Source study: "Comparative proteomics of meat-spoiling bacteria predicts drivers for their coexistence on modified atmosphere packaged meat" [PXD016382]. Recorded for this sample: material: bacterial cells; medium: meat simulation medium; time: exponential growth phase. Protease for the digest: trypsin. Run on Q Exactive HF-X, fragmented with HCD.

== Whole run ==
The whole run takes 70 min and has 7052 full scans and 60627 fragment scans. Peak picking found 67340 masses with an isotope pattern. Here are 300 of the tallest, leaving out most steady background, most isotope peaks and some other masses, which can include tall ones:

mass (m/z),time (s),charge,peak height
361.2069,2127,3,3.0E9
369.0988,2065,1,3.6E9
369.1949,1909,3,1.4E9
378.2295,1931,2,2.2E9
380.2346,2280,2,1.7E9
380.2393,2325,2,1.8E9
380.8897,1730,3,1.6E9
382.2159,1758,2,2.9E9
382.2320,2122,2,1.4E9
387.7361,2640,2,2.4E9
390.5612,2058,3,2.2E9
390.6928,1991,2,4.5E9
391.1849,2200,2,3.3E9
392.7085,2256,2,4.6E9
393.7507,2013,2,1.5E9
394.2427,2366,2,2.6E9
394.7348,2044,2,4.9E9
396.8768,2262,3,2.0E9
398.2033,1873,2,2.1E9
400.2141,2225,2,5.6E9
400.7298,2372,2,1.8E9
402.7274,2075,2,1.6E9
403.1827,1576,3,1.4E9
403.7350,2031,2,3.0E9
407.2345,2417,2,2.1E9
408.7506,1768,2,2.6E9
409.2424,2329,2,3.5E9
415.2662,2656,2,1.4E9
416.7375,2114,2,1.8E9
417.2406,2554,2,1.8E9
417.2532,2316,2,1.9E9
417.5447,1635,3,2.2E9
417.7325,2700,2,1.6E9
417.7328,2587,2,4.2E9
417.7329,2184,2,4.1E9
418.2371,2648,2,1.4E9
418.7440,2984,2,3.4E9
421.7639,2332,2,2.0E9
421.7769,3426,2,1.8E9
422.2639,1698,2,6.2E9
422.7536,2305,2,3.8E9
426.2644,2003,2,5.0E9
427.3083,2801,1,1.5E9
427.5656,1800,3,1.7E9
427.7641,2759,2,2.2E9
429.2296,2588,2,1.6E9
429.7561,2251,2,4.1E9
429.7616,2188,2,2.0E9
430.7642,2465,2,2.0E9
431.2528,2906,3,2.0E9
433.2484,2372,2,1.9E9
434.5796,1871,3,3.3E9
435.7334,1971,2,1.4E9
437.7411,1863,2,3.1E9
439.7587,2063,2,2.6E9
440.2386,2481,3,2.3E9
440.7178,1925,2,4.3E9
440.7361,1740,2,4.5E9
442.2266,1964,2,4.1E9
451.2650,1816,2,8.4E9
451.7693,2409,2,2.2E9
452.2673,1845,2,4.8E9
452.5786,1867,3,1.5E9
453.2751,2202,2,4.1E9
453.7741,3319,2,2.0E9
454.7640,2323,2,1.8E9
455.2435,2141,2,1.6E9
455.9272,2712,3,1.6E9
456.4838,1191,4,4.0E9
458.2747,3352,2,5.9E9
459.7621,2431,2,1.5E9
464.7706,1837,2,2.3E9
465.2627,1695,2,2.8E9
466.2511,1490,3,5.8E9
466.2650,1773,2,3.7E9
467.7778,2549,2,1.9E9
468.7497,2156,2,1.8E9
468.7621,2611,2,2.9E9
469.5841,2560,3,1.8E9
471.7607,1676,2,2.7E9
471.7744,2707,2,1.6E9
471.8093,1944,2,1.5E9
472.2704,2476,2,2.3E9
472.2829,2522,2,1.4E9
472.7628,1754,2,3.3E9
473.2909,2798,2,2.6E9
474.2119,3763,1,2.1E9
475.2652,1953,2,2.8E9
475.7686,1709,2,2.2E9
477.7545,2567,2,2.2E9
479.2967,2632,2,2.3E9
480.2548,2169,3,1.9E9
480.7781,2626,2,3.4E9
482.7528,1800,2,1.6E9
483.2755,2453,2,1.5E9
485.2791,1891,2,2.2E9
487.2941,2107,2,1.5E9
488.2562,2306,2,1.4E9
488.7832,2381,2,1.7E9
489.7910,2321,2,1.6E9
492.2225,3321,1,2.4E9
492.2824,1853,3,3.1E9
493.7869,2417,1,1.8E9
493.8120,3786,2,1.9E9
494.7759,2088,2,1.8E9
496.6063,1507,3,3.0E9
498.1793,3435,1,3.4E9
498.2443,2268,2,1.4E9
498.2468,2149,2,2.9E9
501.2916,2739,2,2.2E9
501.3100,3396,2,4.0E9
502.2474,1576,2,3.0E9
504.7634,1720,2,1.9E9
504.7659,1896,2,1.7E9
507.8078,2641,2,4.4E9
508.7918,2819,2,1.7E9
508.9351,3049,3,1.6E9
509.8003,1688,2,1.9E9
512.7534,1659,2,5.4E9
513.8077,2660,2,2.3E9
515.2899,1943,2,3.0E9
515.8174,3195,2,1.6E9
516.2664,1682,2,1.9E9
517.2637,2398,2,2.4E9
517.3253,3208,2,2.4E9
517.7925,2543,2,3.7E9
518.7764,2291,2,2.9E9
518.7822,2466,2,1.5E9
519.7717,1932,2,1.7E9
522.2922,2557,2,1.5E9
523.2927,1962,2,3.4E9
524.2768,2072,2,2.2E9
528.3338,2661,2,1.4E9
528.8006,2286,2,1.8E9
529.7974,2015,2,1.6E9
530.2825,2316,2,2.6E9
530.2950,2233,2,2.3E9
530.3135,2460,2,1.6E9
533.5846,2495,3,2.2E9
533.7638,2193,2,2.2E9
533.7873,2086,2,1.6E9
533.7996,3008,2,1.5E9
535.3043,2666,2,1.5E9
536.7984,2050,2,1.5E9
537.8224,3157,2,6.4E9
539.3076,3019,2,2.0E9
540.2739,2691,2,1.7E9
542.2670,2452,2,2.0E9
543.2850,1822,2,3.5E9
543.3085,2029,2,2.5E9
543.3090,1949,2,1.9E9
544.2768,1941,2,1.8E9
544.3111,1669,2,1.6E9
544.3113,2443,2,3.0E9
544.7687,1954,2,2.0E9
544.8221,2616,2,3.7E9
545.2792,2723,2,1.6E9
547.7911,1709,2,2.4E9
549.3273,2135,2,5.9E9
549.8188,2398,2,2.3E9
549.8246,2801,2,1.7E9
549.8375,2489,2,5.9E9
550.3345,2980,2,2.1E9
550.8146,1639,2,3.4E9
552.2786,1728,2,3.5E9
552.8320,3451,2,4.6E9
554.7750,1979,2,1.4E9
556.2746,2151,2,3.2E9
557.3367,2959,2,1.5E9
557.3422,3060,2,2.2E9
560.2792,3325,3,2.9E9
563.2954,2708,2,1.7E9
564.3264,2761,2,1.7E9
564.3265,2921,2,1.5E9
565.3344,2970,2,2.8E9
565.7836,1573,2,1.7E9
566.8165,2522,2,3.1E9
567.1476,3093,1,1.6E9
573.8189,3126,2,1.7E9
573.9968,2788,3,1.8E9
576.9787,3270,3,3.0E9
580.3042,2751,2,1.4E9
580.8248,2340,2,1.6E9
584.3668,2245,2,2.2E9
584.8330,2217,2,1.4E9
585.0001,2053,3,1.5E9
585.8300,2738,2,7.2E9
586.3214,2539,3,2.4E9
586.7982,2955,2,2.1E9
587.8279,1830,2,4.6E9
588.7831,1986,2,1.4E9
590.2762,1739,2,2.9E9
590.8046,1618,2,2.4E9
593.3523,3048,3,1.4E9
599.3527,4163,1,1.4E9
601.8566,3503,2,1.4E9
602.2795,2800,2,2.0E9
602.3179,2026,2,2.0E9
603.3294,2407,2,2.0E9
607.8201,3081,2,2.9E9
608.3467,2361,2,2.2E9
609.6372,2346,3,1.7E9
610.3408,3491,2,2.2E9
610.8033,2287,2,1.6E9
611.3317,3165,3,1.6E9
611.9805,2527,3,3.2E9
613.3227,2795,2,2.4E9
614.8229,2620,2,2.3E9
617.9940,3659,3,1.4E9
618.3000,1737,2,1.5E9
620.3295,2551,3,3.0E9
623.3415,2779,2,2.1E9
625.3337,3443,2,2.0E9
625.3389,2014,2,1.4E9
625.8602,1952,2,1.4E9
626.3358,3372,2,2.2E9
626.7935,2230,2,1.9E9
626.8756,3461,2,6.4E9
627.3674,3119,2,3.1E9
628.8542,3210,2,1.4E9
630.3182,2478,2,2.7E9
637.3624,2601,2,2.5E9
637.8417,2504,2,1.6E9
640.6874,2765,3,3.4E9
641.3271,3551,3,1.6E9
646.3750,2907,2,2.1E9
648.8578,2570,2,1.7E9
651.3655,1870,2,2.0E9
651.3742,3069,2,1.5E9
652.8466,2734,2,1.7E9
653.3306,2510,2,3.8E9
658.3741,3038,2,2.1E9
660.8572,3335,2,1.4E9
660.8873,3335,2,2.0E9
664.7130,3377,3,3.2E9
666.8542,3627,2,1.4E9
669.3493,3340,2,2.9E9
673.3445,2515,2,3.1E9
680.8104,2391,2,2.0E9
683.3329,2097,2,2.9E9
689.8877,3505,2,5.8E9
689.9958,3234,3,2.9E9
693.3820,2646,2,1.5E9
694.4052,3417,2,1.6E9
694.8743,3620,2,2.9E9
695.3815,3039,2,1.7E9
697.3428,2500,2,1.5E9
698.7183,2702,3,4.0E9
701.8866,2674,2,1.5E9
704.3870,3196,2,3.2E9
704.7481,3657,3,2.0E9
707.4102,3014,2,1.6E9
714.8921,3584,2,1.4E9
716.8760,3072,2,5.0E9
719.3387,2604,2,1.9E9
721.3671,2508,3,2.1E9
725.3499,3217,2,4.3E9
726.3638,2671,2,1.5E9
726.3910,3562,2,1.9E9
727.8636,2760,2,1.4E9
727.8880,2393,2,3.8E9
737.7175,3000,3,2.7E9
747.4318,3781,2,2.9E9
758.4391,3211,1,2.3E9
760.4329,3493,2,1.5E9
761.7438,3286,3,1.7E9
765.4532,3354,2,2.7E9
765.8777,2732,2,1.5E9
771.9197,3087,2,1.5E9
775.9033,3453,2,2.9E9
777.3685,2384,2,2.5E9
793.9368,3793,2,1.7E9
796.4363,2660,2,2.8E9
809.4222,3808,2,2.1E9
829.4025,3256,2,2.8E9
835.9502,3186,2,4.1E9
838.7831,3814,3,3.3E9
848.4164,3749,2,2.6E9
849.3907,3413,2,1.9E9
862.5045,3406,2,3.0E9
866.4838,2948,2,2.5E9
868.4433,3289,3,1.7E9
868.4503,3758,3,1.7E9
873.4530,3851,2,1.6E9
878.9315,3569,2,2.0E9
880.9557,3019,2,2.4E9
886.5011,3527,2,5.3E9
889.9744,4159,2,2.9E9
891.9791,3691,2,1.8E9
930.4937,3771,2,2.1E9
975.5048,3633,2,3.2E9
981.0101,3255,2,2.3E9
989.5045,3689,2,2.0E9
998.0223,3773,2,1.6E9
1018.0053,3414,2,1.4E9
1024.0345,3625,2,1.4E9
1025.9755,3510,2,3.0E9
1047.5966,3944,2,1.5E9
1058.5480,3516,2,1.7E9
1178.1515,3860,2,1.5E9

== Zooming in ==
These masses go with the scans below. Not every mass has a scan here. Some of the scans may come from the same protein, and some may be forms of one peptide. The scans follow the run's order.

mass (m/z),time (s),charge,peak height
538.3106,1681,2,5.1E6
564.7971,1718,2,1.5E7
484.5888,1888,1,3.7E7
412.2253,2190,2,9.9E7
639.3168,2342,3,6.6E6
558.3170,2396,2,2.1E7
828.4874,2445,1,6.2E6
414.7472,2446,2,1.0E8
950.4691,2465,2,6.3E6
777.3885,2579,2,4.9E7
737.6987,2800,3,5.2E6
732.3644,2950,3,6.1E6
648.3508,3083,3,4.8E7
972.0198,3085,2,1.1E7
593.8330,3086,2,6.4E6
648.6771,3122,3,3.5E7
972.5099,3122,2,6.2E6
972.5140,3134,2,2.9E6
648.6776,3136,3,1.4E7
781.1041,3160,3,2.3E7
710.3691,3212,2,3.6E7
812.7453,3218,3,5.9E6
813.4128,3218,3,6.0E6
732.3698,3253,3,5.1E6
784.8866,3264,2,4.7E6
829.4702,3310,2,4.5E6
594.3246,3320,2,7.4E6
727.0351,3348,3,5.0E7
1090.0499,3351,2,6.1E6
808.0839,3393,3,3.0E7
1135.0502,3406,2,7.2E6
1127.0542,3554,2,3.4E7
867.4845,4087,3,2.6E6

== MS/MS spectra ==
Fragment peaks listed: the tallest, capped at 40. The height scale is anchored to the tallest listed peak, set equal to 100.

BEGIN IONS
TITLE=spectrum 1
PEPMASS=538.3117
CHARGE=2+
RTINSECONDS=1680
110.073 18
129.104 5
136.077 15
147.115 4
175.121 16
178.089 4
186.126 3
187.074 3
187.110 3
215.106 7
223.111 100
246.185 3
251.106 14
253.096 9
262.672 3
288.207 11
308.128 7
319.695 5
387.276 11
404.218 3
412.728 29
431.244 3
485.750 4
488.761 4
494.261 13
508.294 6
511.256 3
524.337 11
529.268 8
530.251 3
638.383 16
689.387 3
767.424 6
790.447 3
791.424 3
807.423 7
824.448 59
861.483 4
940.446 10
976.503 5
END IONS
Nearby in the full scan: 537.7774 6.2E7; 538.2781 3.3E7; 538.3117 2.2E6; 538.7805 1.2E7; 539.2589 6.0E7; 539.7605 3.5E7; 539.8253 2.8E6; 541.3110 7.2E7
Potential peptides: unidentified

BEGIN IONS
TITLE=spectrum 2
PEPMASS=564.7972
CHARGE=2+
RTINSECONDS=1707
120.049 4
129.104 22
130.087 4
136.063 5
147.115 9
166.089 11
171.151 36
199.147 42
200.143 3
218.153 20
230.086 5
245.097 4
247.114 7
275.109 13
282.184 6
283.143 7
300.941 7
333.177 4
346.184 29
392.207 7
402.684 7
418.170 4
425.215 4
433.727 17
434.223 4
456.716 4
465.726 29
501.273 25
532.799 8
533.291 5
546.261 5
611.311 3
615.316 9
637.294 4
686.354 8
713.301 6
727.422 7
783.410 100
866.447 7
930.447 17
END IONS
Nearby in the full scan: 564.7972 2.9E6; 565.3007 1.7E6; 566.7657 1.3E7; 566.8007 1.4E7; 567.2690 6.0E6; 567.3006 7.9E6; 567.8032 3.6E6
Potential peptides:
#1 VVM[+15.9949]PANPADAK - 0.99
Source protein: Alpha-ketoacid dehydrogenase subunit beta (KII88_07215, A0AB35G0L2)
Peak assignments: 129.10: y1-H2O | 130.09: y1-NH3 | 147.12: y1 | 171.15: a2 | 199.15: b2 | 200.14: y2-H2O | 218.15: y2 | 245.10: int. M[+15.9949]P | 247.11: int. VM[+15.9949] | 282.18: b3-CH4SO | 283.14: int. PAN | 333.18: y3 | 346.18: b3 | 392.21: y8²⁺ | 433.73: y9-CH4SO²⁺ | 456.72: y9-H2O²⁺ | 465.73: y9²⁺ | 501.27: y5 | 532.80: precursor-CH4SO²⁺ | 615.32: y6 | 686.35: y7 | 783.41: y8 | 866.45: y9-CH4SO | 930.45: y9

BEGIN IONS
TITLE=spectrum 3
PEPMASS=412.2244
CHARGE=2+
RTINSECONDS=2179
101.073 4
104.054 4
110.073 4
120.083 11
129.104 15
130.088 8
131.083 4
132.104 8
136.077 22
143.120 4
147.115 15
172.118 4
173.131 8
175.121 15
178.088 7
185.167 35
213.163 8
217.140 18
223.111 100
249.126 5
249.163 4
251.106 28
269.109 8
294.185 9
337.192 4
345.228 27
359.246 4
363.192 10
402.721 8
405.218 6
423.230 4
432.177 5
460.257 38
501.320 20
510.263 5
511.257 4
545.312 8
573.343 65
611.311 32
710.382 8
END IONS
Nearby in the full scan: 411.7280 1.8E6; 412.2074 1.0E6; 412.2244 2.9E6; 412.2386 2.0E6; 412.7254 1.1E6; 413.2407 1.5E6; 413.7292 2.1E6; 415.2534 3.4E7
Potential peptides:
#1 SYIDAVR - 0.98
Source protein: Alpha-ketoacid dehydrogenase subunit beta (KII88_07215, A0AB35G0L2)
Peak assignments: 136.08: Y immonium | 175.12: y1 | 223.11: a2 | 251.11: b2 | 345.23: y3 | 460.26: y4 | 573.34: y5

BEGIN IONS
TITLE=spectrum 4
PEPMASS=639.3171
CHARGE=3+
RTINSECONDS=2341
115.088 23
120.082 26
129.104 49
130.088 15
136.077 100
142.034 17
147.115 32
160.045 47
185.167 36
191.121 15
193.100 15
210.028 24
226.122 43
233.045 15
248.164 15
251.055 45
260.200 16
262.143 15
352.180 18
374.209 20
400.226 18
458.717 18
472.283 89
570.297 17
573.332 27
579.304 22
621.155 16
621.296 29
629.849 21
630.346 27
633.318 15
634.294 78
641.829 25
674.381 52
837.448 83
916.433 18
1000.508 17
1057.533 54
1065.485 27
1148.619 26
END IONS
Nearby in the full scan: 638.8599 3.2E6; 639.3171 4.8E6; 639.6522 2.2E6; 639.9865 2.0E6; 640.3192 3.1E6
Potential peptides:
#1 SM[+15.9949]KGDVPQGYYTTPLDK - 0.99
Source protein: Alpha-ketoacid dehydrogenase subunit beta (KII88_07215, A0AB35G0L2)
Peak assignments: 129.10: y1-H2O | 130.09: y1-NH3 | 136.08: Y immonium | 147.12: y1 | 226.12: int. PQ | 262.14: y2 | 400.23: int. KGDV | 458.72: b9²⁺ | 472.28: y4 | 570.30: b6-CH4SO | 573.33: y5 | 633.32: y11-NH3²⁺ | 634.29: b6 | 641.83: y11²⁺ | 674.38: y6 | 837.45: y7 | 916.43: b9 | 1000.51: y8 | 1057.53: y9

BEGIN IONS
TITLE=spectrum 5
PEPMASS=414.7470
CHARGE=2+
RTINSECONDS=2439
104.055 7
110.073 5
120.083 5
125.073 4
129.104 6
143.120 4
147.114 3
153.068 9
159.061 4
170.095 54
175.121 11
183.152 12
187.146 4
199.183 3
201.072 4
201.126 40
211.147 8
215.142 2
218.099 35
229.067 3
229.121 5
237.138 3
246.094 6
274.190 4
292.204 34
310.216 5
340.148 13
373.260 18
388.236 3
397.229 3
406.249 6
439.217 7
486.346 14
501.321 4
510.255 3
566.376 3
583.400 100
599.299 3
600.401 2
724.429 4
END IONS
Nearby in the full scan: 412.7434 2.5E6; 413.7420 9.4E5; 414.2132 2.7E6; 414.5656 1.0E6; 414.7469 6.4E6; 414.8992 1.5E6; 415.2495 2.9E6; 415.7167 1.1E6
Potential peptides:
#1 NMPIVVR - 0.99
Source protein: Alpha-ketoacid dehydrogenase subunit beta (KII88_07215, A0AB35G0L2)
Peak assignments: 104.06: M immonium | 175.12: y1 | 183.15: int. PI-CO | 211.15: int. PI | 218.10: a2 | 229.07: b2-NH3 | 246.09: b2 | 274.19: y2 | 292.20: y5²⁺ | 310.22: int. PIV | 373.26: y3 | 486.35: y4 | 566.38: y5-NH3 | 583.40: y5

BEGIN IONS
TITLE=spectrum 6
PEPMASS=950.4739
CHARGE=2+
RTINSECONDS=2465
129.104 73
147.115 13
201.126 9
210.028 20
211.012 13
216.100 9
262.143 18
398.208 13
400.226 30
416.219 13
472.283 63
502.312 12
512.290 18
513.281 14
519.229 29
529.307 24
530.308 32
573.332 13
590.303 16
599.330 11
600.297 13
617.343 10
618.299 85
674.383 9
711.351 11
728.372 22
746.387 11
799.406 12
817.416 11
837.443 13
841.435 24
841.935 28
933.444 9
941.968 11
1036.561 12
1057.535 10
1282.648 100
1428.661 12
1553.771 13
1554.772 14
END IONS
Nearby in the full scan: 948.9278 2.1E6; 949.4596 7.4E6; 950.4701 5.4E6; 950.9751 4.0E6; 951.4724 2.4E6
Against scan 4, the neutral mass is about 16.00 Da lighter. The peaks in common include that scan's y1, y2, y4, y5, y6, y7 and y9. Shifted by that mass: scan 4's b6 to 618.30.
Potential peptides:
#1 SMKGDVPQGYYTTPLDK - 0.99
Source protein: Alpha-ketoacid dehydrogenase subunit beta (KII88_07215, A0AB35G0L2)
Peak assignments: 129.10: y1-H2O | 147.12: y1 | 262.14: y2 | 400.23: int. KGDV | 472.28: y4 | 519.23: b5 | 573.33: y5 | 590.30: a6 | 618.30: b6 | 674.38: y6 | 837.44: y7 | 841.44: y15²⁺ | 841.94: y15²⁺+i | 941.97: precursor-NH3²⁺ | 1057.54: y9 | 1282.65: y11 | 1428.66: b13 | 1553.77: y14 | 1554.77: y14+i

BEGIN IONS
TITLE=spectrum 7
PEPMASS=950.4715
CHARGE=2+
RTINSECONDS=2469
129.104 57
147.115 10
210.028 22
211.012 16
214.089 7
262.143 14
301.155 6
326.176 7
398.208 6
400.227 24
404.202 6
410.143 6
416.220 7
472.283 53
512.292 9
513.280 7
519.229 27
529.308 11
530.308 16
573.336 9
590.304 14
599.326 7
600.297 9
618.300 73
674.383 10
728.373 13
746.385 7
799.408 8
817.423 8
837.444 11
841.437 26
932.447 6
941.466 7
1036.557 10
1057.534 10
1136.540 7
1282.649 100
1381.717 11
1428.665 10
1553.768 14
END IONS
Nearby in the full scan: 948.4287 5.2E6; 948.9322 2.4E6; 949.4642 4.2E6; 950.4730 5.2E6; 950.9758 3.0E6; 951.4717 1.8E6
The same precursor as scan 6 and at about the same time. Recurring here: scan 6's y4, y5, y6, y7, y9, y11, y14 and y15²⁺.
Potential peptides:
#1 SMKGDVPQGYYTTPLDK - 0.99
Source protein: Alpha-ketoacid dehydrogenase subunit beta (KII88_07215, A0AB35G0L2)
Peak assignments: 129.10: y1-H2O | 147.12: y1 | 262.14: y2 | 301.16: int. KGD | 326.18: int. PLD | 400.23: int. KGDV | 404.20: b4 | 472.28: y4 | 519.23: b5 | 573.34: y5 | 590.30: a6 | 618.30: b6 | 674.38: y6 | 837.44: y7 | 841.44: y15²⁺ | 941.47: precursor-H2O²⁺ | 1057.53: y9 | 1282.65: y11 | 1381.72: y12 | 1428.67: b13 | 1553.77: y14

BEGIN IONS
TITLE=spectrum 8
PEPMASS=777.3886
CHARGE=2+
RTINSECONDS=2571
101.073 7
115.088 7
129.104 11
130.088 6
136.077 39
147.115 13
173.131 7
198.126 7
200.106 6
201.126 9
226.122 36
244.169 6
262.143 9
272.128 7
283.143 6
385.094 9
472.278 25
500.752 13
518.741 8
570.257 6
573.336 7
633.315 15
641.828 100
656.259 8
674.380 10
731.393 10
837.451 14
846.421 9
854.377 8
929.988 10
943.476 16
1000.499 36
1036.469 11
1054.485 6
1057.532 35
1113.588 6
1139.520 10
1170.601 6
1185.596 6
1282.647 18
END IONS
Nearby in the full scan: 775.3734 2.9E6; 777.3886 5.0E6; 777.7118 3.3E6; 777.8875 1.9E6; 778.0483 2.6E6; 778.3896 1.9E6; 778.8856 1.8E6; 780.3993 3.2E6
Relative to scan 7, the neutral mass is about 346.17 Da lighter. Recurring here: scan 7's y1, y2, y4, y5, y6, y7, y9 and y11. Shifted by that mass: that scan's b6 to 272.13 (b3 here).
Potential peptides:
#1 GDVPQGYYTTPLDK - 0.99
Source protein: Alpha-ketoacid dehydrogenase subunit beta (KII88_07215, A0AB35G0L2)
Peak assignments: 101.07: Q immonium | 129.10: y1-H2O | 130.09: y1-NH3 | 136.08: Y immonium | 147.12: y1 | 198.13: int. PQ-CO | 226.12: int. PQ | 262.14: y2 | 272.13: b3 | 283.14: int. PQG | 472.28: y4 | 573.34: y5 | 633.32: y11-NH3²⁺ | 641.83: y11²⁺ | 674.38: y6 | 837.45: y7 | 1057.53: y9 | 1185.60: y10 | 1282.65: y11

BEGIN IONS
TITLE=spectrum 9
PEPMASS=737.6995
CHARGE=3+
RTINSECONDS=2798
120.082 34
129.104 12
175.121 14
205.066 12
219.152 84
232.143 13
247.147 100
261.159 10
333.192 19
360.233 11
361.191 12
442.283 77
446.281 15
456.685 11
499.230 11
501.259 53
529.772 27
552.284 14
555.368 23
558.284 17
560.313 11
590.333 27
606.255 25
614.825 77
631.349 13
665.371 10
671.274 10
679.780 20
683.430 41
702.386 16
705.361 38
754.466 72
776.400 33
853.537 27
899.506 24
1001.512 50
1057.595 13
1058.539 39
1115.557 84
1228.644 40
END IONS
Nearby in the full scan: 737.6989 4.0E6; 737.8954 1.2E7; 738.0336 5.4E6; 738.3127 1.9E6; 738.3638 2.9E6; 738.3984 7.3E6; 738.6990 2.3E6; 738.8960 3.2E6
Potential peptides:
#1 TPEM[+15.9949]HADNLEGM[+15.9949]VAQIPGIR - 0.90
Source protein: Alpha-ketoacid dehydrogenase subunit beta (KII88_07215, A0AB35G0L2)
Peak assignments: 175.12: y1 | 442.28: y4 | 456.69: b8²⁺ | 555.37: y5 | 606.26: b11²⁺ | 679.78: b12²⁺ | 683.43: y6 | 754.47: y7 | 853.54: y8 | 1057.60: y10
Likely co-fragmented peptide: FVLGGPQADSGLTGR/2 at m/z 737.89, with 232.14: y2 | 247.15: b2 | 333.19: y3 | 360.23: b3 | 446.28: y4 | 590.33: y6 | 705.36: y7 | 776.40: y8 | 1001.51: y10 | 1058.54: y11 | 1115.56: y12 | 1228.64: y13

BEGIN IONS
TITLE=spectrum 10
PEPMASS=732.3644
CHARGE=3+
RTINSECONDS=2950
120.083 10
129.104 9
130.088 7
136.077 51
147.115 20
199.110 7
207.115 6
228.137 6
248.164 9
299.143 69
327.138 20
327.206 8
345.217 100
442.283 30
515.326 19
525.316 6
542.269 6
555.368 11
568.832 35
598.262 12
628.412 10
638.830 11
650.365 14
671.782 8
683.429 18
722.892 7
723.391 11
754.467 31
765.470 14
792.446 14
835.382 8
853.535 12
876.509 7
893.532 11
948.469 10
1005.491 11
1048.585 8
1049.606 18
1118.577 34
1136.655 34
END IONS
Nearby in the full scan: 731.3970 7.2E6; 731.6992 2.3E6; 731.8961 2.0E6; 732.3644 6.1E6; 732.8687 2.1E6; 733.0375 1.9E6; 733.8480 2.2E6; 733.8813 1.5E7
Against scan 9, this peptide measures about 16.01 Da lighter. Shared peaks include that scan's y4, y5, y6, y7 and y8. Shifted by that mass, divided by the ion's charge: scan 9's b11²⁺ to 598.26, b12²⁺ to 671.78.
Potential peptides:
#1 TPEMHADNLEGM[+15.9949]VAQIPGIR - 0.85
#2 anything else - 0.15
Source protein: Alpha-ketoacid dehydrogenase subunit beta (KII88_07215, A0AB35G0L2)
Peak assignments: 199.11: b2 | 442.28: y4 | 555.37: y5 | 598.26: b11²⁺ | 650.37: y12²⁺ | 671.78: b12²⁺ | 683.43: y6 | 754.47: y7 | 853.54: y8

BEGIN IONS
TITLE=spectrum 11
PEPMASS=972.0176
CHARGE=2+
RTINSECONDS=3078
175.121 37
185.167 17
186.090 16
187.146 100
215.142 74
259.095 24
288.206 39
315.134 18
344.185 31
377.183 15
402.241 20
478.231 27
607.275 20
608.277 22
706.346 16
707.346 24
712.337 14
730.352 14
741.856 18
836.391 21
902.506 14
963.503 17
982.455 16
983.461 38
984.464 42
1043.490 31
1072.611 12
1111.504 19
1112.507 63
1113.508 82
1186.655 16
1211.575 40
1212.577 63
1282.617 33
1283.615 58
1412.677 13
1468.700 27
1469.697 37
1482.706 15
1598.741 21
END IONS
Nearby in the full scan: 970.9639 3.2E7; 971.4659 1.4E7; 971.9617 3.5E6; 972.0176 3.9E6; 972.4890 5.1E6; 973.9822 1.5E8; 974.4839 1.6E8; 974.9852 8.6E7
Potential peptides:
#1 AAEELDKNGISAEVLDLR - 0.90
Source protein: Alpha-ketoacid dehydrogenase subunit beta (KII88_07215, A0AB35G0L2)
Peak assignments: 175.12: y1 | 288.21: y2 | 902.51: y8 | 963.50: precursor-NH3²⁺ | 1072.61: y10 | 1186.66: y11

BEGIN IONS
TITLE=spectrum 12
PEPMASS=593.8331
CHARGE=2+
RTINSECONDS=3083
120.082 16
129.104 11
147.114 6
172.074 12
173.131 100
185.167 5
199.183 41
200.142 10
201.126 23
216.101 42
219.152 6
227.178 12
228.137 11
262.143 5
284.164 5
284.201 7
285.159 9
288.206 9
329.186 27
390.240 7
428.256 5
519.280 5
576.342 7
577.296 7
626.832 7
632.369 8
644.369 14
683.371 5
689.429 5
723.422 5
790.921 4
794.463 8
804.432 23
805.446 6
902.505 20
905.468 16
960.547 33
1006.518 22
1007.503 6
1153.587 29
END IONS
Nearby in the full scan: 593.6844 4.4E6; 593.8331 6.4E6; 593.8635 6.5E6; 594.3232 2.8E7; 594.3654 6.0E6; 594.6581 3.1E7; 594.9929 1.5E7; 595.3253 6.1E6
Potential peptides:
#1 NGISAEVLDLR - 0.90
Source protein: Alpha-ketoacid dehydrogenase subunit beta (KII88_07215, A0AB35G0L2)
Peak assignments: 172.07: b2 | 285.16: b3 | 288.21: y2 | 902.51: y8

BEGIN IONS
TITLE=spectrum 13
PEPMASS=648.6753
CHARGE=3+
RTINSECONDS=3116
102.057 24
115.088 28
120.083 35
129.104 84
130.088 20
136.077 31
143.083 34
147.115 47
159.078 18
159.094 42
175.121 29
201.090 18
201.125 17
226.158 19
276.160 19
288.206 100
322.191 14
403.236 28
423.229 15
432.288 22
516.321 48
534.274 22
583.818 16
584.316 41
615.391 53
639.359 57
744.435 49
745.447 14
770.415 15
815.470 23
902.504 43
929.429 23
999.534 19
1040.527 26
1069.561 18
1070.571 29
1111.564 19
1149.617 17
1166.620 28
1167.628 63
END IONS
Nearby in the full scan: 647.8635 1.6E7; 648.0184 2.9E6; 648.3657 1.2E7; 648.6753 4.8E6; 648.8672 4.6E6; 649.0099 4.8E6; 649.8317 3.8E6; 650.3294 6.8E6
Against scan 11, the neutral mass is about 0.98 Da heavier. Recurring here: that scan's y1, y2 and y8.
Potential peptides:
#1 AAEELDKN[+0.9840]GISAEVLDLR - 0.85
#2 anything else - 0.15
Source protein: Alpha-ketoacid dehydrogenase subunit beta (KII88_07215, A0AB35G0L2)
Peak assignments: 102.06: E immonium | 115.09: a2 | 143.08: b2 | 175.12: y1 | 288.21: y2 | 403.24: y3 | 516.32: y4 | 615.39: y5 | 744.44: y6 | 815.47: y7 | 902.50: y8 | 929.43: b9

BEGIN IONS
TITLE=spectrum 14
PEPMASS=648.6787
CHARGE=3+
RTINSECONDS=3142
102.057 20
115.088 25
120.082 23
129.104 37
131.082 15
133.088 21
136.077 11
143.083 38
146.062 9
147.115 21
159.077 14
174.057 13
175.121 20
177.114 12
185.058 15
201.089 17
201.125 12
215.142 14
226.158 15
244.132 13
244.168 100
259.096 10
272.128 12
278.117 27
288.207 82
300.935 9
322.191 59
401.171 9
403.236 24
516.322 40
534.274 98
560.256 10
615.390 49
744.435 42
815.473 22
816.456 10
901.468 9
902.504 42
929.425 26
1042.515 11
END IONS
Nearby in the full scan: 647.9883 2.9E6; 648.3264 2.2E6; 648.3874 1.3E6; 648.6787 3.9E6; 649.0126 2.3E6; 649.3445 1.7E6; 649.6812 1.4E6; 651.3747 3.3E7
Same precursor as scan 13 and at about the same time. Recurring here: that scan's y1, y2, y3, y4, y5, y6, y7 and y8.
Potential peptides:
#1 AAEELDKN[+0.9840]GISAEVLDLR - 0.90
Source protein: Alpha-ketoacid dehydrogenase subunit beta (KII88_07215, A0AB35G0L2)
Peak assignments: 102.06: E immonium | 115.09: a2 | 131.08: int. SA-CO | 143.08: b2 | 159.08: int. SA | 175.12: y1 | 201.09: int. AE | 201.13: int. IS | 244.13: a3 | 259.10: int. EE | 272.13: b3 | 288.21: y2 | 401.17: b4 | 403.24: y3 | 516.32: y4 | 615.39: y5 | 744.44: y6 | 815.47: y7 | 901.47: y16²⁺ | 902.50: y8 | 929.43: b9 | 1042.52: b10

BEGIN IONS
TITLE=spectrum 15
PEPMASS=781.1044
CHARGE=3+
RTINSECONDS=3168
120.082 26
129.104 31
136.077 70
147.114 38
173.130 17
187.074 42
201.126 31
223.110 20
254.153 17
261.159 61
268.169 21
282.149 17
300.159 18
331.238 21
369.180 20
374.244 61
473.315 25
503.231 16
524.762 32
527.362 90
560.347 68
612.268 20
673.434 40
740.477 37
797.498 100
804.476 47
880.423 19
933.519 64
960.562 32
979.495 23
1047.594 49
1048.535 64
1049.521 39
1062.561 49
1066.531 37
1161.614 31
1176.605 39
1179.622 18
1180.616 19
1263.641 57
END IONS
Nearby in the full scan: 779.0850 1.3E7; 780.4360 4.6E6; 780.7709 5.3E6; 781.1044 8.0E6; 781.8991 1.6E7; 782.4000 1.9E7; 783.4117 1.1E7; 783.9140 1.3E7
Potential peptides:
#1 AAVVHEGTDVSIISYGGGVPVALK via the M+2 peak - 0.90
Source protein: Alpha-ketoacid dehydrogenase subunit beta (KII88_07215, A0AB35G0L2)
Peak assignments: 129.10: y1-H2O | 136.08: Y immonium | 147.11: y1 | 254.15: int. GVP | 268.17: int. PVA | 331.24: y3 | 524.76: b11-H2O²⁺ | 527.36: y5 | 740.48: y8 | 797.50: y9 | 880.42: b9 | 960.56: y10 | 979.50: b10 | 1047.59: y11 | 1066.53: b11 | 1161.61: b12-H2O | 1179.62: b12 | 1180.62: b12+i

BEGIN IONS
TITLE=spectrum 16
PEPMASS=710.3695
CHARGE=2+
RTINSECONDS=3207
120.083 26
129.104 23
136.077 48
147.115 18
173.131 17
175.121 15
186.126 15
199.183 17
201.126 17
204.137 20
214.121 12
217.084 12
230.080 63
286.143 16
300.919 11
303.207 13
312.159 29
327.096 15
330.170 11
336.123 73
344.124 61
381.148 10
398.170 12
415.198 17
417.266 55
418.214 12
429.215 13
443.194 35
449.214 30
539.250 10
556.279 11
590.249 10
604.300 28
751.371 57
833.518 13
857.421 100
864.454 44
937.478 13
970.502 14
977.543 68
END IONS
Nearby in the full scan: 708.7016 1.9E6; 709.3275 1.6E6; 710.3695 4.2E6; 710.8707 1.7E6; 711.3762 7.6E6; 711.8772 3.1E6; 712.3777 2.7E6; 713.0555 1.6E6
Potential peptides:
#1 DNNVLIFGEDVGK - 0.99
Source protein: Alpha-ketoacid dehydrogenase subunit beta (KII88_07215, A0AB35G0L2)
Peak assignments: 120.08: F immonium | 129.10: y1-H2O | 147.12: y1 | 186.13: y2-H2O | 204.14: y2 | 214.12: int. NV | 230.08: b2 | 303.21: y3 | 327.10: b3-NH3 | 344.12: b3 | 415.20: a4 | 443.19: b4 | 539.25: b5-NH3 | 556.28: b5 | 604.30: y6 | 751.37: y7 | 864.45: y8 | 977.54: y9

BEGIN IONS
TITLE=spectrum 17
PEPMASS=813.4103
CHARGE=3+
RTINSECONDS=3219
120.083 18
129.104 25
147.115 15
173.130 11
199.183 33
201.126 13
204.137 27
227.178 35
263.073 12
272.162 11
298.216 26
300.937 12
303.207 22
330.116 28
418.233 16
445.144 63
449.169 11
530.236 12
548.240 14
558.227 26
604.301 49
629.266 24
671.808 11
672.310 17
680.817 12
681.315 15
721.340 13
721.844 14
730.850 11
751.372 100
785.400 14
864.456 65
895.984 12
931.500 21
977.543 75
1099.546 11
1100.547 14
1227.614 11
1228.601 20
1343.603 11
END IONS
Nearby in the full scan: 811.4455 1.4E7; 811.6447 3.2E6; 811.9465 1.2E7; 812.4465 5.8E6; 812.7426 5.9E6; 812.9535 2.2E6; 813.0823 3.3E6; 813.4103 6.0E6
Potential peptides:
#1 EAM[+15.9949]DLALEKDN[+0.9840]NVLIFGEDVGK via the M+1 peak - 0.50
#2 EAM[+15.9949]DLALEKDNN[+0.9840]VLIFGEDVGK via the M+1 peak - 0.40
Source protein: Alpha-ketoacid dehydrogenase subunit beta (KII88_07215, A0AB35G0L2)
Peak assignments, taking the likeliest candidate: 120.08: F immonium | 129.10: y1-H2O | 147.12: y1 | 199.18: int. LI-CO | 204.14: y2 | 227.18: int. LI | 263.07: int. M[+15.9949]D | 298.22: int. LAL | 303.21: y3 | 330.12: b3-H2O | 418.23: y4 | 445.14: b4-H2O | 449.17: int. FGED | 558.23: b5-H2O | 604.30: y6 | 629.27: b6-H2O | 751.37: y7 | 864.46: y8 | 931.50: y17²⁺ | 977.54: y9 | 1343.60: b12-H2O

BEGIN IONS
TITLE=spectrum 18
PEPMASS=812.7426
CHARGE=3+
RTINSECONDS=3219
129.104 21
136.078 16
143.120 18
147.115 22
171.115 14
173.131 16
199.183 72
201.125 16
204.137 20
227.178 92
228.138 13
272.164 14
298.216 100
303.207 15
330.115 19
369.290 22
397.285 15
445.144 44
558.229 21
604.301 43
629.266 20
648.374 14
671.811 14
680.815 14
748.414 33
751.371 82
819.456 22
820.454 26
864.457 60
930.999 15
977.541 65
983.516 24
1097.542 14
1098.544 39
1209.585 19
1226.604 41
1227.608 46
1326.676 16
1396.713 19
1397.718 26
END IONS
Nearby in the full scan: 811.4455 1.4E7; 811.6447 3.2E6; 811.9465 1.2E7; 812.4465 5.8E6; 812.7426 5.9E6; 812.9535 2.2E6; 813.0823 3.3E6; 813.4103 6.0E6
Compared with scan 16, the neutral mass is about 1016.48 Da heavier. Shared peaks include that scan's y1, y2, y3, y6, y7, y8 and y9.
Potential peptides:
#1 EAM[+15.9949]DLALEKDNNVLIFGEDVGK - 0.90
Source protein: Alpha-ketoacid dehydrogenase subunit beta (KII88_07215, A0AB35G0L2)
Peak assignments: 129.10: y1-H2O | 147.12: y1 | 204.14: y2 | 303.21: y3 | 330.12: b3-H2O | 445.14: b4-H2O | 558.23: b5-H2O | 604.30: y6 | 629.27: b6-H2O | 671.81: b12-H2O²⁺ | 680.82: b12²⁺ | 751.37: y7 | 864.46: y8 | 931.00: y17²⁺ | 977.54: y9
Likely co-fragmented peptide: LLAVQDYATGMQALK/2 at m/z 811.44, with 227.18: b2 | 298.22: b3 | 397.29: b4 | 748.41: y7 | 1097.54: y10

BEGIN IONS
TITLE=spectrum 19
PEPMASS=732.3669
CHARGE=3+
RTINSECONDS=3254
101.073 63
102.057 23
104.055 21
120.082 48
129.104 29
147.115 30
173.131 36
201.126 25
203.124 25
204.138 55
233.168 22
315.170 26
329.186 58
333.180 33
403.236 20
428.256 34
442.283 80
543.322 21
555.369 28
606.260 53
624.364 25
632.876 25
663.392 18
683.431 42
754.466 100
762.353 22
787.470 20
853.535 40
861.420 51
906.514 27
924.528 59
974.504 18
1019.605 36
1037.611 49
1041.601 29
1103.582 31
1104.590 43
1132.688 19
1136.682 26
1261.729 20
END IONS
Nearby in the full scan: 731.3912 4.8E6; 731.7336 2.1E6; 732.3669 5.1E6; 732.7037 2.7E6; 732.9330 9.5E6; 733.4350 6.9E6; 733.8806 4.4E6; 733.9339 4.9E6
The same precursor as scan 10, but 5 min later. A modification may sit on another residue here, which would move the fragments between the two sites. The peaks in common include that scan's y4, y5, y6, y7 and y8.
Potential peptides:
#1 TPEM[+15.9949]HADNLEGMVAQIPGIR - 0.90
Source protein: Alpha-ketoacid dehydrogenase subunit beta (KII88_07215, A0AB35G0L2)
Peak assignments: 101.07: Q immonium | 102.06: E immonium | 104.06: M immonium | 442.28: y4 | 555.37: y5 | 606.26: b11²⁺ | 683.43: y6 | 754.47: y7 | 853.54: y8 | 1041.60: y10
Likely co-fragmented peptide: SLQVLHDILIEGK/2 at m/z 732.93, with 147.12: y1 | 201.13: b2 | 204.14: y2 | 329.19: b3 | 333.18: y3 | 428.26: b4 | 787.47: y7 | 906.51: b8 | 924.53: y8 | 1019.61: b9 | 1037.61: y9 | 1132.69: b10 | 1136.68: y10 | 1261.73: b11

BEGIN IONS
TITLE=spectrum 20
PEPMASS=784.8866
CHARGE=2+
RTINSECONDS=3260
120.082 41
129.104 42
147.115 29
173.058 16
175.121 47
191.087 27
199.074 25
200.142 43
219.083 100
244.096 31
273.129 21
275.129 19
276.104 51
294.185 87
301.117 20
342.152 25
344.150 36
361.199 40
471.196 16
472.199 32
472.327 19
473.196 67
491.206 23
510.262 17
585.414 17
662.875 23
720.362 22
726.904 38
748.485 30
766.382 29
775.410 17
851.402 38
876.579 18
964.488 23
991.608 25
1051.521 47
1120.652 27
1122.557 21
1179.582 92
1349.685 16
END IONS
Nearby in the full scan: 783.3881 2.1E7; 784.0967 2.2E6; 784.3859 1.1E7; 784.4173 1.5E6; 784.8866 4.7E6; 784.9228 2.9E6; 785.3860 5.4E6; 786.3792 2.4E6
Potential peptides:
#1 M[+15.9949]AGIGASIMSEISER via the M+1 peak - 0.99
Source protein: Alpha-ketoacid dehydrogenase subunit beta (KII88_07215, A0AB35G0L2)
Peak assignments: 175.12: y1 | 191.09: a2 | 219.08: b2 | 276.10: b3 | 720.36: y6 | 851.40: y7 | 964.49: y8 | 1051.52: y9 | 1122.56: y10 | 1179.58: y11 | 1349.69: y13

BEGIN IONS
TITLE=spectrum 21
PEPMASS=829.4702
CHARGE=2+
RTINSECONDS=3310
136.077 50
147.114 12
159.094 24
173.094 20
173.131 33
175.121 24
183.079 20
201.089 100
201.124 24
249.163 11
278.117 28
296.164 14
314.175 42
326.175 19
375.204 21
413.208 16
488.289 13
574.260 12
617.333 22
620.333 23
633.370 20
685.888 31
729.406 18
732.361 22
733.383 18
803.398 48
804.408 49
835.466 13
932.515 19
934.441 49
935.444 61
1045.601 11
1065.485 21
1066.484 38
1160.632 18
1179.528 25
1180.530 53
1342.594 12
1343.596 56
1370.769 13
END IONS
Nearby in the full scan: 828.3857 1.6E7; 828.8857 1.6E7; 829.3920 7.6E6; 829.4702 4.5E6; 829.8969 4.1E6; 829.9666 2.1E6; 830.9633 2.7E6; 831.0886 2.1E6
Potential peptides:
#1 TVSPLDIQAIGDTVTK - 0.90
Source protein: Alpha-ketoacid dehydrogenase subunit beta (KII88_07215, A0AB35G0L2)
Peak assignments: 147.11: y1 | 173.13: a2 | 201.12: b2 | 620.33: y6 | 685.89: y13²⁺ | 729.41: y14²⁺ | 932.52: y9 | 1045.60: y10 | 1160.63: y11 | 1370.77: y13

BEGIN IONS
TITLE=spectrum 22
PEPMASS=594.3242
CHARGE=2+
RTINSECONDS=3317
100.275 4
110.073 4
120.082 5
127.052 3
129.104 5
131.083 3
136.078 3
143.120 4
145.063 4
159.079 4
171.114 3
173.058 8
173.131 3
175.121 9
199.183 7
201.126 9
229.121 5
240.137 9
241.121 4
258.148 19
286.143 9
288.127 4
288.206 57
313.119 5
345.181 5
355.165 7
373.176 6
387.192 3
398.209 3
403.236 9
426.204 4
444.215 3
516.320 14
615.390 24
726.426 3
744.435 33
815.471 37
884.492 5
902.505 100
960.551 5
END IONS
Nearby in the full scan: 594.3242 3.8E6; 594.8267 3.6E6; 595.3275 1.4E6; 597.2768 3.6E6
Compared with scan 12, the neutral mass is about 0.98 Da heavier. Shared peaks include that scan's y2 and y8. Moved by the same mass: scan 12's b2 to 173.06, b3 to 286.14.
Potential peptides:
#1 N[+0.9840]GISAEVLDLR - 0.99
Source protein: Alpha-ketoacid dehydrogenase subunit beta (KII88_07215, A0AB35G0L2)
Peak assignments: 131.08: int. SA-CO | 143.12: int. GI-CO | 145.06: a2 | 159.08: int. SA | 171.11: int. GI | 173.06: b2 | 173.13: int. IS-CO | 175.12: y1 | 201.13: int. IS | 229.12: int. EV | 258.15: a3 | 286.14: b3 | 288.21: y2 | 345.18: a4 | 355.17: b4-H2O | 373.18: b4 | 387.19: int. SAEV | 403.24: y3 | 426.20: b5-H2O | 444.22: b5 | 516.32: y4 | 615.39: y5 | 726.43: y6-H2O | 744.44: y6 | 815.47: y7 | 884.49: y8-H2O | 902.51: y8

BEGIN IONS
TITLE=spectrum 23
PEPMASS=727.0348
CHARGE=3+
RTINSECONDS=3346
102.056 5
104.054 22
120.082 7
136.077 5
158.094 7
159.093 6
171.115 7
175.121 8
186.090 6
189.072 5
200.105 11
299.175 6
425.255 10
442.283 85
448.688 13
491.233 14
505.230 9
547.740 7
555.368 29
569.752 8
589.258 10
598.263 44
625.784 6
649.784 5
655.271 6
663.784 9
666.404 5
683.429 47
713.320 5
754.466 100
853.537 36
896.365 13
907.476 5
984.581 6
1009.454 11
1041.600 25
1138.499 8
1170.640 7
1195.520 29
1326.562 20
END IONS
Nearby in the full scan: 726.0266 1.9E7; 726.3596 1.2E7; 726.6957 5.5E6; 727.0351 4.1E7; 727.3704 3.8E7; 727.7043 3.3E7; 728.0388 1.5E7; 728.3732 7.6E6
Against scan 10, this peptide measures about 15.99 Da lighter. Recurring here: scan 10's b11²⁺, y4, y5, y6, y7 and y8. Moved by the same mass, divided by the ion's charge: scan 10's b12²⁺ to 663.78.
Potential peptides:
#1 TPEMHADNLEGMVAQIPGIR - 0.99
Source protein: Alpha-ketoacid dehydrogenase subunit beta (KII88_07215, A0AB35G0L2)
Peak assignments: 102.06: E immonium | 104.05: M immonium | 158.09: y1-NH3 | 171.12: a2 | 175.12: y1 | 189.07: int. GM | 200.11: int. AQ | 299.18: int. VAQ | 425.26: y4-NH3 | 442.28: y4 | 448.69: b8²⁺ | 505.23: b9²⁺ | 555.37: y5 | 569.75: b10²⁺ | 589.26: b11-H2O²⁺ | 598.26: b11²⁺ | 655.27: b12-NH3²⁺ | 663.78: b12²⁺ | 666.40: y6-NH3 | 683.43: y6 | 713.32: b13²⁺ | 754.47: y7 | 853.54: y8 | 896.37: b8 | 984.58: y9 | 1009.45: b9 | 1041.60: y10 | 1138.50: b10 | 1170.64: y11 | 1195.52: b11 | 1326.56: b12

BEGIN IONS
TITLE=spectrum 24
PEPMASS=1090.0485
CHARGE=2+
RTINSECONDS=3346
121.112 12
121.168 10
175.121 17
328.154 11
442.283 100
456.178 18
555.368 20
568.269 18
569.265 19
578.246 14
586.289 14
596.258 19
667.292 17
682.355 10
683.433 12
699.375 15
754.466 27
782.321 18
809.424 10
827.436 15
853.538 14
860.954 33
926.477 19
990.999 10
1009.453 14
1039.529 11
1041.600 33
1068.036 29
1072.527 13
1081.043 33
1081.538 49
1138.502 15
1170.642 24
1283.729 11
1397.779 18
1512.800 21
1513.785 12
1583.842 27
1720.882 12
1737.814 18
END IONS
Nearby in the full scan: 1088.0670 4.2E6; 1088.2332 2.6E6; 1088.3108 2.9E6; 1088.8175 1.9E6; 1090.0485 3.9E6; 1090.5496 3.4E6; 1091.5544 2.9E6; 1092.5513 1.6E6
The same neutral mass as scan 23, at another charge and at about the same time. The peaks in common include that scan's y1, y4, y5, y6, y7, y8, y10 and y11.
Potential peptides:
#1 TPEMHADNLEGMVAQIPGIR - 0.99
Source protein: Alpha-ketoacid dehydrogenase subunit beta (KII88_07215, A0AB35G0L2)
Peak assignments: 175.12: y1 | 328.15: b3 | 442.28: y4 | 555.37: y5 | 578.25: b5-H2O | 596.26: b5 | 667.29: b6 | 683.43: y6 | 754.47: y7 | 782.32: b7 | 853.54: y8 | 860.95: y16²⁺ | 926.48: y17²⁺ | 991.00: y18²⁺ | 1009.45: b9 | 1039.53: y19²⁺ | 1041.60: y10 | 1081.04: precursor-H2O²⁺ | 1081.54: precursor-NH3²⁺ | 1138.50: b10 | 1170.64: y11 | 1283.73: y12 | 1397.78: y13 | 1512.80: y14 | 1583.84: y15 | 1737.81: b16

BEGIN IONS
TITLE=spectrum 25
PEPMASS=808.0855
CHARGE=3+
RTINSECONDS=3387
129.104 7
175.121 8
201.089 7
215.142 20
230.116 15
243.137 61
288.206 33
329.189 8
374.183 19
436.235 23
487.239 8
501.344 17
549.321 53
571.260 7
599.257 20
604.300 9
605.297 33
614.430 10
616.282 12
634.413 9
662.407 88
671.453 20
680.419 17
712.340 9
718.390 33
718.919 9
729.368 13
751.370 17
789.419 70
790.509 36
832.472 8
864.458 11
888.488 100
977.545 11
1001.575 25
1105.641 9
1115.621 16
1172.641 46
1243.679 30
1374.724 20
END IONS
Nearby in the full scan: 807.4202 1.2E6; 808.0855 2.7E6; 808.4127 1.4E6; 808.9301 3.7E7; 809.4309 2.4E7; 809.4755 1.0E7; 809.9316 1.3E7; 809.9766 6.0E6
Potential peptides:
#1 EAMDLALEKDNNVLIFGEDVGK via the M+2 peak - 0.55
#2 anything else - 0.45
Source protein: Alpha-ketoacid dehydrogenase subunit beta (KII88_07215, A0AB35G0L2), if the peptide is right
Peak assignments: 129.10: y1-H2O | 201.09: b2 | 604.30: y6 | 751.37: y7 | 864.46: y8 | 977.55: y9 | 1172.64: y11-H2O

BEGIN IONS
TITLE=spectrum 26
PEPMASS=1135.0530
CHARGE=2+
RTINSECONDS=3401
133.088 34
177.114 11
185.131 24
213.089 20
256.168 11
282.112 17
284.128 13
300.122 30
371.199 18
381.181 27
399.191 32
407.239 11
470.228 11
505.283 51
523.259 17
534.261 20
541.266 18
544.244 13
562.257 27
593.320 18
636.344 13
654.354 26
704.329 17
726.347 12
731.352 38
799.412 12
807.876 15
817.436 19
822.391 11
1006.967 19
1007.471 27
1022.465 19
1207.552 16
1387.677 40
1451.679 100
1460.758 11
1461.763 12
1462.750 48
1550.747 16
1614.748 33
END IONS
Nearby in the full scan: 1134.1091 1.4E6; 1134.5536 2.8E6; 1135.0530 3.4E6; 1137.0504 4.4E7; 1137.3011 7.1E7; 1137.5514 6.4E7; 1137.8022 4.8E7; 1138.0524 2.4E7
Potential peptides:
#1 IAAPDSVYPFGQAENDWM[+15.9949]IK via the M+1 peak - 0.90
Source protein: Alpha-ketoacid dehydrogenase subunit beta (KII88_07215, A0AB35G0L2)
Peak assignments: 185.13: b2 | 256.17: b3 | 282.11: int. PDS-H2O | 284.13: int. APD | 300.12: int. PDS | 399.19: int. PDSV | 407.24: y3 | 562.26: int. PDSVY | 593.32: y4 | 636.34: b7-H2O | 654.35: b7 | 726.35: y12²⁺ | 799.41: b8-H2O | 807.88: y13²⁺ | 822.39: y6 | 1006.97: y17²⁺ | 1007.47: y17²⁺+i | 1022.47: y8 | 1207.55: y10 | 1387.68: y12-CH4SO | 1451.68: y12 | 1550.75: y13-CH4SO | 1614.75: y13

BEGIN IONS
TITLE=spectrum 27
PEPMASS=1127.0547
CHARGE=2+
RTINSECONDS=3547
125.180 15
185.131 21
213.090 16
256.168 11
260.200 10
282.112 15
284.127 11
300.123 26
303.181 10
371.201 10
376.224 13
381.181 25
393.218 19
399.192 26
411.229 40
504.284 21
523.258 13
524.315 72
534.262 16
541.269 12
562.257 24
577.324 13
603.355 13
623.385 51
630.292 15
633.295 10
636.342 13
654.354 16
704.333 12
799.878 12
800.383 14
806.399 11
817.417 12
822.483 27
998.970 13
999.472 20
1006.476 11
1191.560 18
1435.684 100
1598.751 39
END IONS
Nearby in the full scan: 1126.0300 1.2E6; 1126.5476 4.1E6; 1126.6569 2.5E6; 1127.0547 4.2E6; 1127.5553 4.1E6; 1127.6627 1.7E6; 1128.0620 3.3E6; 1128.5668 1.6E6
Potential peptides:
#1 IAAPDSVYPFGQAENDWMIK via the M+1 peak - 0.90
Source protein: Alpha-ketoacid dehydrogenase subunit beta (KII88_07215, A0AB35G0L2)
Peak assignments: 185.13: b2 | 256.17: b3 | 260.20: y2 | 282.11: int. PDS-H2O | 284.13: int. APD | 300.12: int. PDS | 399.19: int. PDSV | 562.26: int. PDSVY | 577.32: y4 | 630.29: int. PFGQAE | 636.34: b7-H2O | 654.35: b7 | 799.88: y13²⁺ | 800.38: y13²⁺+i | 806.40: y6 | 817.42: b8 | 998.97: y17²⁺ | 999.47: y17²⁺+i | 1006.48: y8 | 1191.56: y10 | 1435.68: y12 | 1598.75: y13

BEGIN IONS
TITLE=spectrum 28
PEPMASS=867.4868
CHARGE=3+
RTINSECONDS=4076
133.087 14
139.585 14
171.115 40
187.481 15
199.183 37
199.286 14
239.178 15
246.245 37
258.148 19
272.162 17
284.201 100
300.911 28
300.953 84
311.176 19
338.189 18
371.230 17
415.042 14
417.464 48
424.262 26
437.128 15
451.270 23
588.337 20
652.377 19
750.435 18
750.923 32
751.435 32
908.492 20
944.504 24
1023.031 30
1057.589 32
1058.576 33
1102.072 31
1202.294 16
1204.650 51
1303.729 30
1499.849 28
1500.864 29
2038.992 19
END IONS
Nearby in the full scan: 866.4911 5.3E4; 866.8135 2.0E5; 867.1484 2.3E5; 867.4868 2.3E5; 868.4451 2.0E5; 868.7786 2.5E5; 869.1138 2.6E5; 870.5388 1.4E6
Potential peptides:
#1 GLLLSAVESNDPVVFLENIHLYR via the M+2 peak - 0.60
#2 GLLLSAVESN[+0.9840]DPVVFLENIHLYR via the M+1 peak - 0.30
Either deamidation, or the instrument picked a heavier isotope.
Source protein: Alpha-ketoacid dehydrogenase subunit beta (KII88_07215, A0AB35G0L2)
Peak assignments, taking the likeliest candidate: 171.12: b2 | 258.15: int. SAV | 272.16: int. LSA | 284.20: b3 | 338.19: y2 | 371.23: int. LSAV | 451.27: y3 | 588.34: y4 | 652.38: y10²⁺ | 750.44: y12²⁺ | 908.49: y15²⁺ | 944.50: y7 | 1057.59: y8 | 1204.65: y9 | 1303.73: y10 | 1499.85: y12 | 1500.86: y12+i

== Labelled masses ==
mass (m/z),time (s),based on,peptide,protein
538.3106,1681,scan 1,unknown,-
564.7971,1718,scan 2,VVM[+15.9949]PANPADAK,Alpha-ketoacid dehydrogenase subunit beta (A0AB35G0L2)
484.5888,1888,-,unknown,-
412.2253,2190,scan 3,SYIDAVR,Alpha-ketoacid dehydrogenase subunit beta (A0AB35G0L2)
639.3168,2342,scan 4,SM[+15.9949]KGDVPQGYYTTPLDK,Alpha-ketoacid dehydrogenase subunit beta (A0AB35G0L2)
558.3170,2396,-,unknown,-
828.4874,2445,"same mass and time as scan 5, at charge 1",NMPIVVR,Alpha-ketoacid dehydrogenase subunit beta (A0AB35G0L2)
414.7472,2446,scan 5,NMPIVVR,Alpha-ketoacid dehydrogenase subunit beta (A0AB35G0L2)
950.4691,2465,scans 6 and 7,SMKGDVPQGYYTTPLDK,Alpha-ketoacid dehydrogenase subunit beta (A0AB35G0L2)
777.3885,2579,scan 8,GDVPQGYYTTPLDK,Alpha-ketoacid dehydrogenase subunit beta (A0AB35G0L2)
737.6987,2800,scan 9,TPEM[+15.9949]HADNLEGM[+15.9949]VAQIPGIR,Alpha-ketoacid dehydrogenase subunit beta (A0AB35G0L2)
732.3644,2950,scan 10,TPEMHADNLEGM[+15.9949]VAQIPGIR,Alpha-ketoacid dehydrogenase subunit beta (A0AB35G0L2)
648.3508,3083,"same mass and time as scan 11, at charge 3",AAEELDKNGISAEVLDLR,Alpha-ketoacid dehydrogenase subunit beta (A0AB35G0L2)
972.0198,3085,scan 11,AAEELDKNGISAEVLDLR,Alpha-ketoacid dehydrogenase subunit beta (A0AB35G0L2)
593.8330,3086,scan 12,NGISAEVLDLR,Alpha-ketoacid dehydrogenase subunit beta (A0AB35G0L2)
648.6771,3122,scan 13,AAEELDKN[+0.9840]GISAEVLDLR,Alpha-ketoacid dehydrogenase subunit beta (A0AB35G0L2)
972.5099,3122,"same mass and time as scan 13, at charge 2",AAEELDKN[+0.9840]GISAEVLDLR,Alpha-ketoacid dehydrogenase subunit beta (A0AB35G0L2)
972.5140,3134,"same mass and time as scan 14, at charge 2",AAEELDKN[+0.9840]GISAEVLDLR,Alpha-ketoacid dehydrogenase subunit beta (A0AB35G0L2)
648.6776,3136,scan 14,AAEELDKN[+0.9840]GISAEVLDLR,Alpha-ketoacid dehydrogenase subunit beta (A0AB35G0L2)
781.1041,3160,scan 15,AAVVHEGTDVSIISYGGGVPVALK via the M+2 peak,Alpha-ketoacid dehydrogenase subunit beta (A0AB35G0L2)
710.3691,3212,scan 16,DNNVLIFGEDVGK,Alpha-ketoacid dehydrogenase subunit beta (A0AB35G0L2)
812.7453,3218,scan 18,EAM[+15.9949]DLALEKDNNVLIFGEDVGK,Alpha-ketoacid dehydrogenase subunit beta (A0AB35G0L2)
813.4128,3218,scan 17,EAM[+15.9949]DLALEKDN[+0.9840]NVLIFGEDVGK via the M+1 peak (uncertain),Alpha-ketoacid dehydrogenase subunit beta (A0AB35G0L2)
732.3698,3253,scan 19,TPEM[+15.9949]HADNLEGMVAQIPGIR,Alpha-ketoacid dehydrogenase subunit beta (A0AB35G0L2)
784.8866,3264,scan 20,M[+15.9949]AGIGASIMSEISER via the M+1 peak,Alpha-ketoacid dehydrogenase subunit beta (A0AB35G0L2)
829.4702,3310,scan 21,TVSPLDIQAIGDTVTK,Alpha-ketoacid dehydrogenase subunit beta (A0AB35G0L2)
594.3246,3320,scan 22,N[+0.9840]GISAEVLDLR,Alpha-ketoacid dehydrogenase subunit beta (A0AB35G0L2)
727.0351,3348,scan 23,TPEMHADNLEGMVAQIPGIR,Alpha-ketoacid dehydrogenase subunit beta (A0AB35G0L2)
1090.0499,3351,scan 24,TPEMHADNLEGMVAQIPGIR,Alpha-ketoacid dehydrogenase subunit beta (A0AB35G0L2)
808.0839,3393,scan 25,EAMDLALEKDNNVLIFGEDVGK via the M+2 peak (uncertain),"Alpha-ketoacid dehydrogenase subunit beta (A0AB35G0L2), if the peptide is right"
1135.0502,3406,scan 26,IAAPDSVYPFGQAENDWM[+15.9949]IK via the M+1 peak,Alpha-ketoacid dehydrogenase subunit beta (A0AB35G0L2)
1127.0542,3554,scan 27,IAAPDSVYPFGQAENDWMIK via the M+1 peak,Alpha-ketoacid dehydrogenase subunit beta (A0AB35G0L2)
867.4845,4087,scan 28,GLLLSAVESNDPVVFLENIHLYR via the M+2 peak (uncertain),Alpha-ketoacid dehydrogenase subunit beta (A0AB35G0L2)

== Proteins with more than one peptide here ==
- Scans 2, 3, 4, 5, 6, 7, 8, 9, 10, 11, 12, 13, 14, 15, 16, 17, 18, 19, 20, 21, 22, 23, 24, 26, 27 and 28: 15 peptides of Alpha-ketoacid dehydrogenase subunit beta (KII88_07215, A0AB35G0L2). These scans cover residues 5-33, 110-116, 125-253, 266-280 and 292-311 of its 326 residues. Scan 25 may belong here too.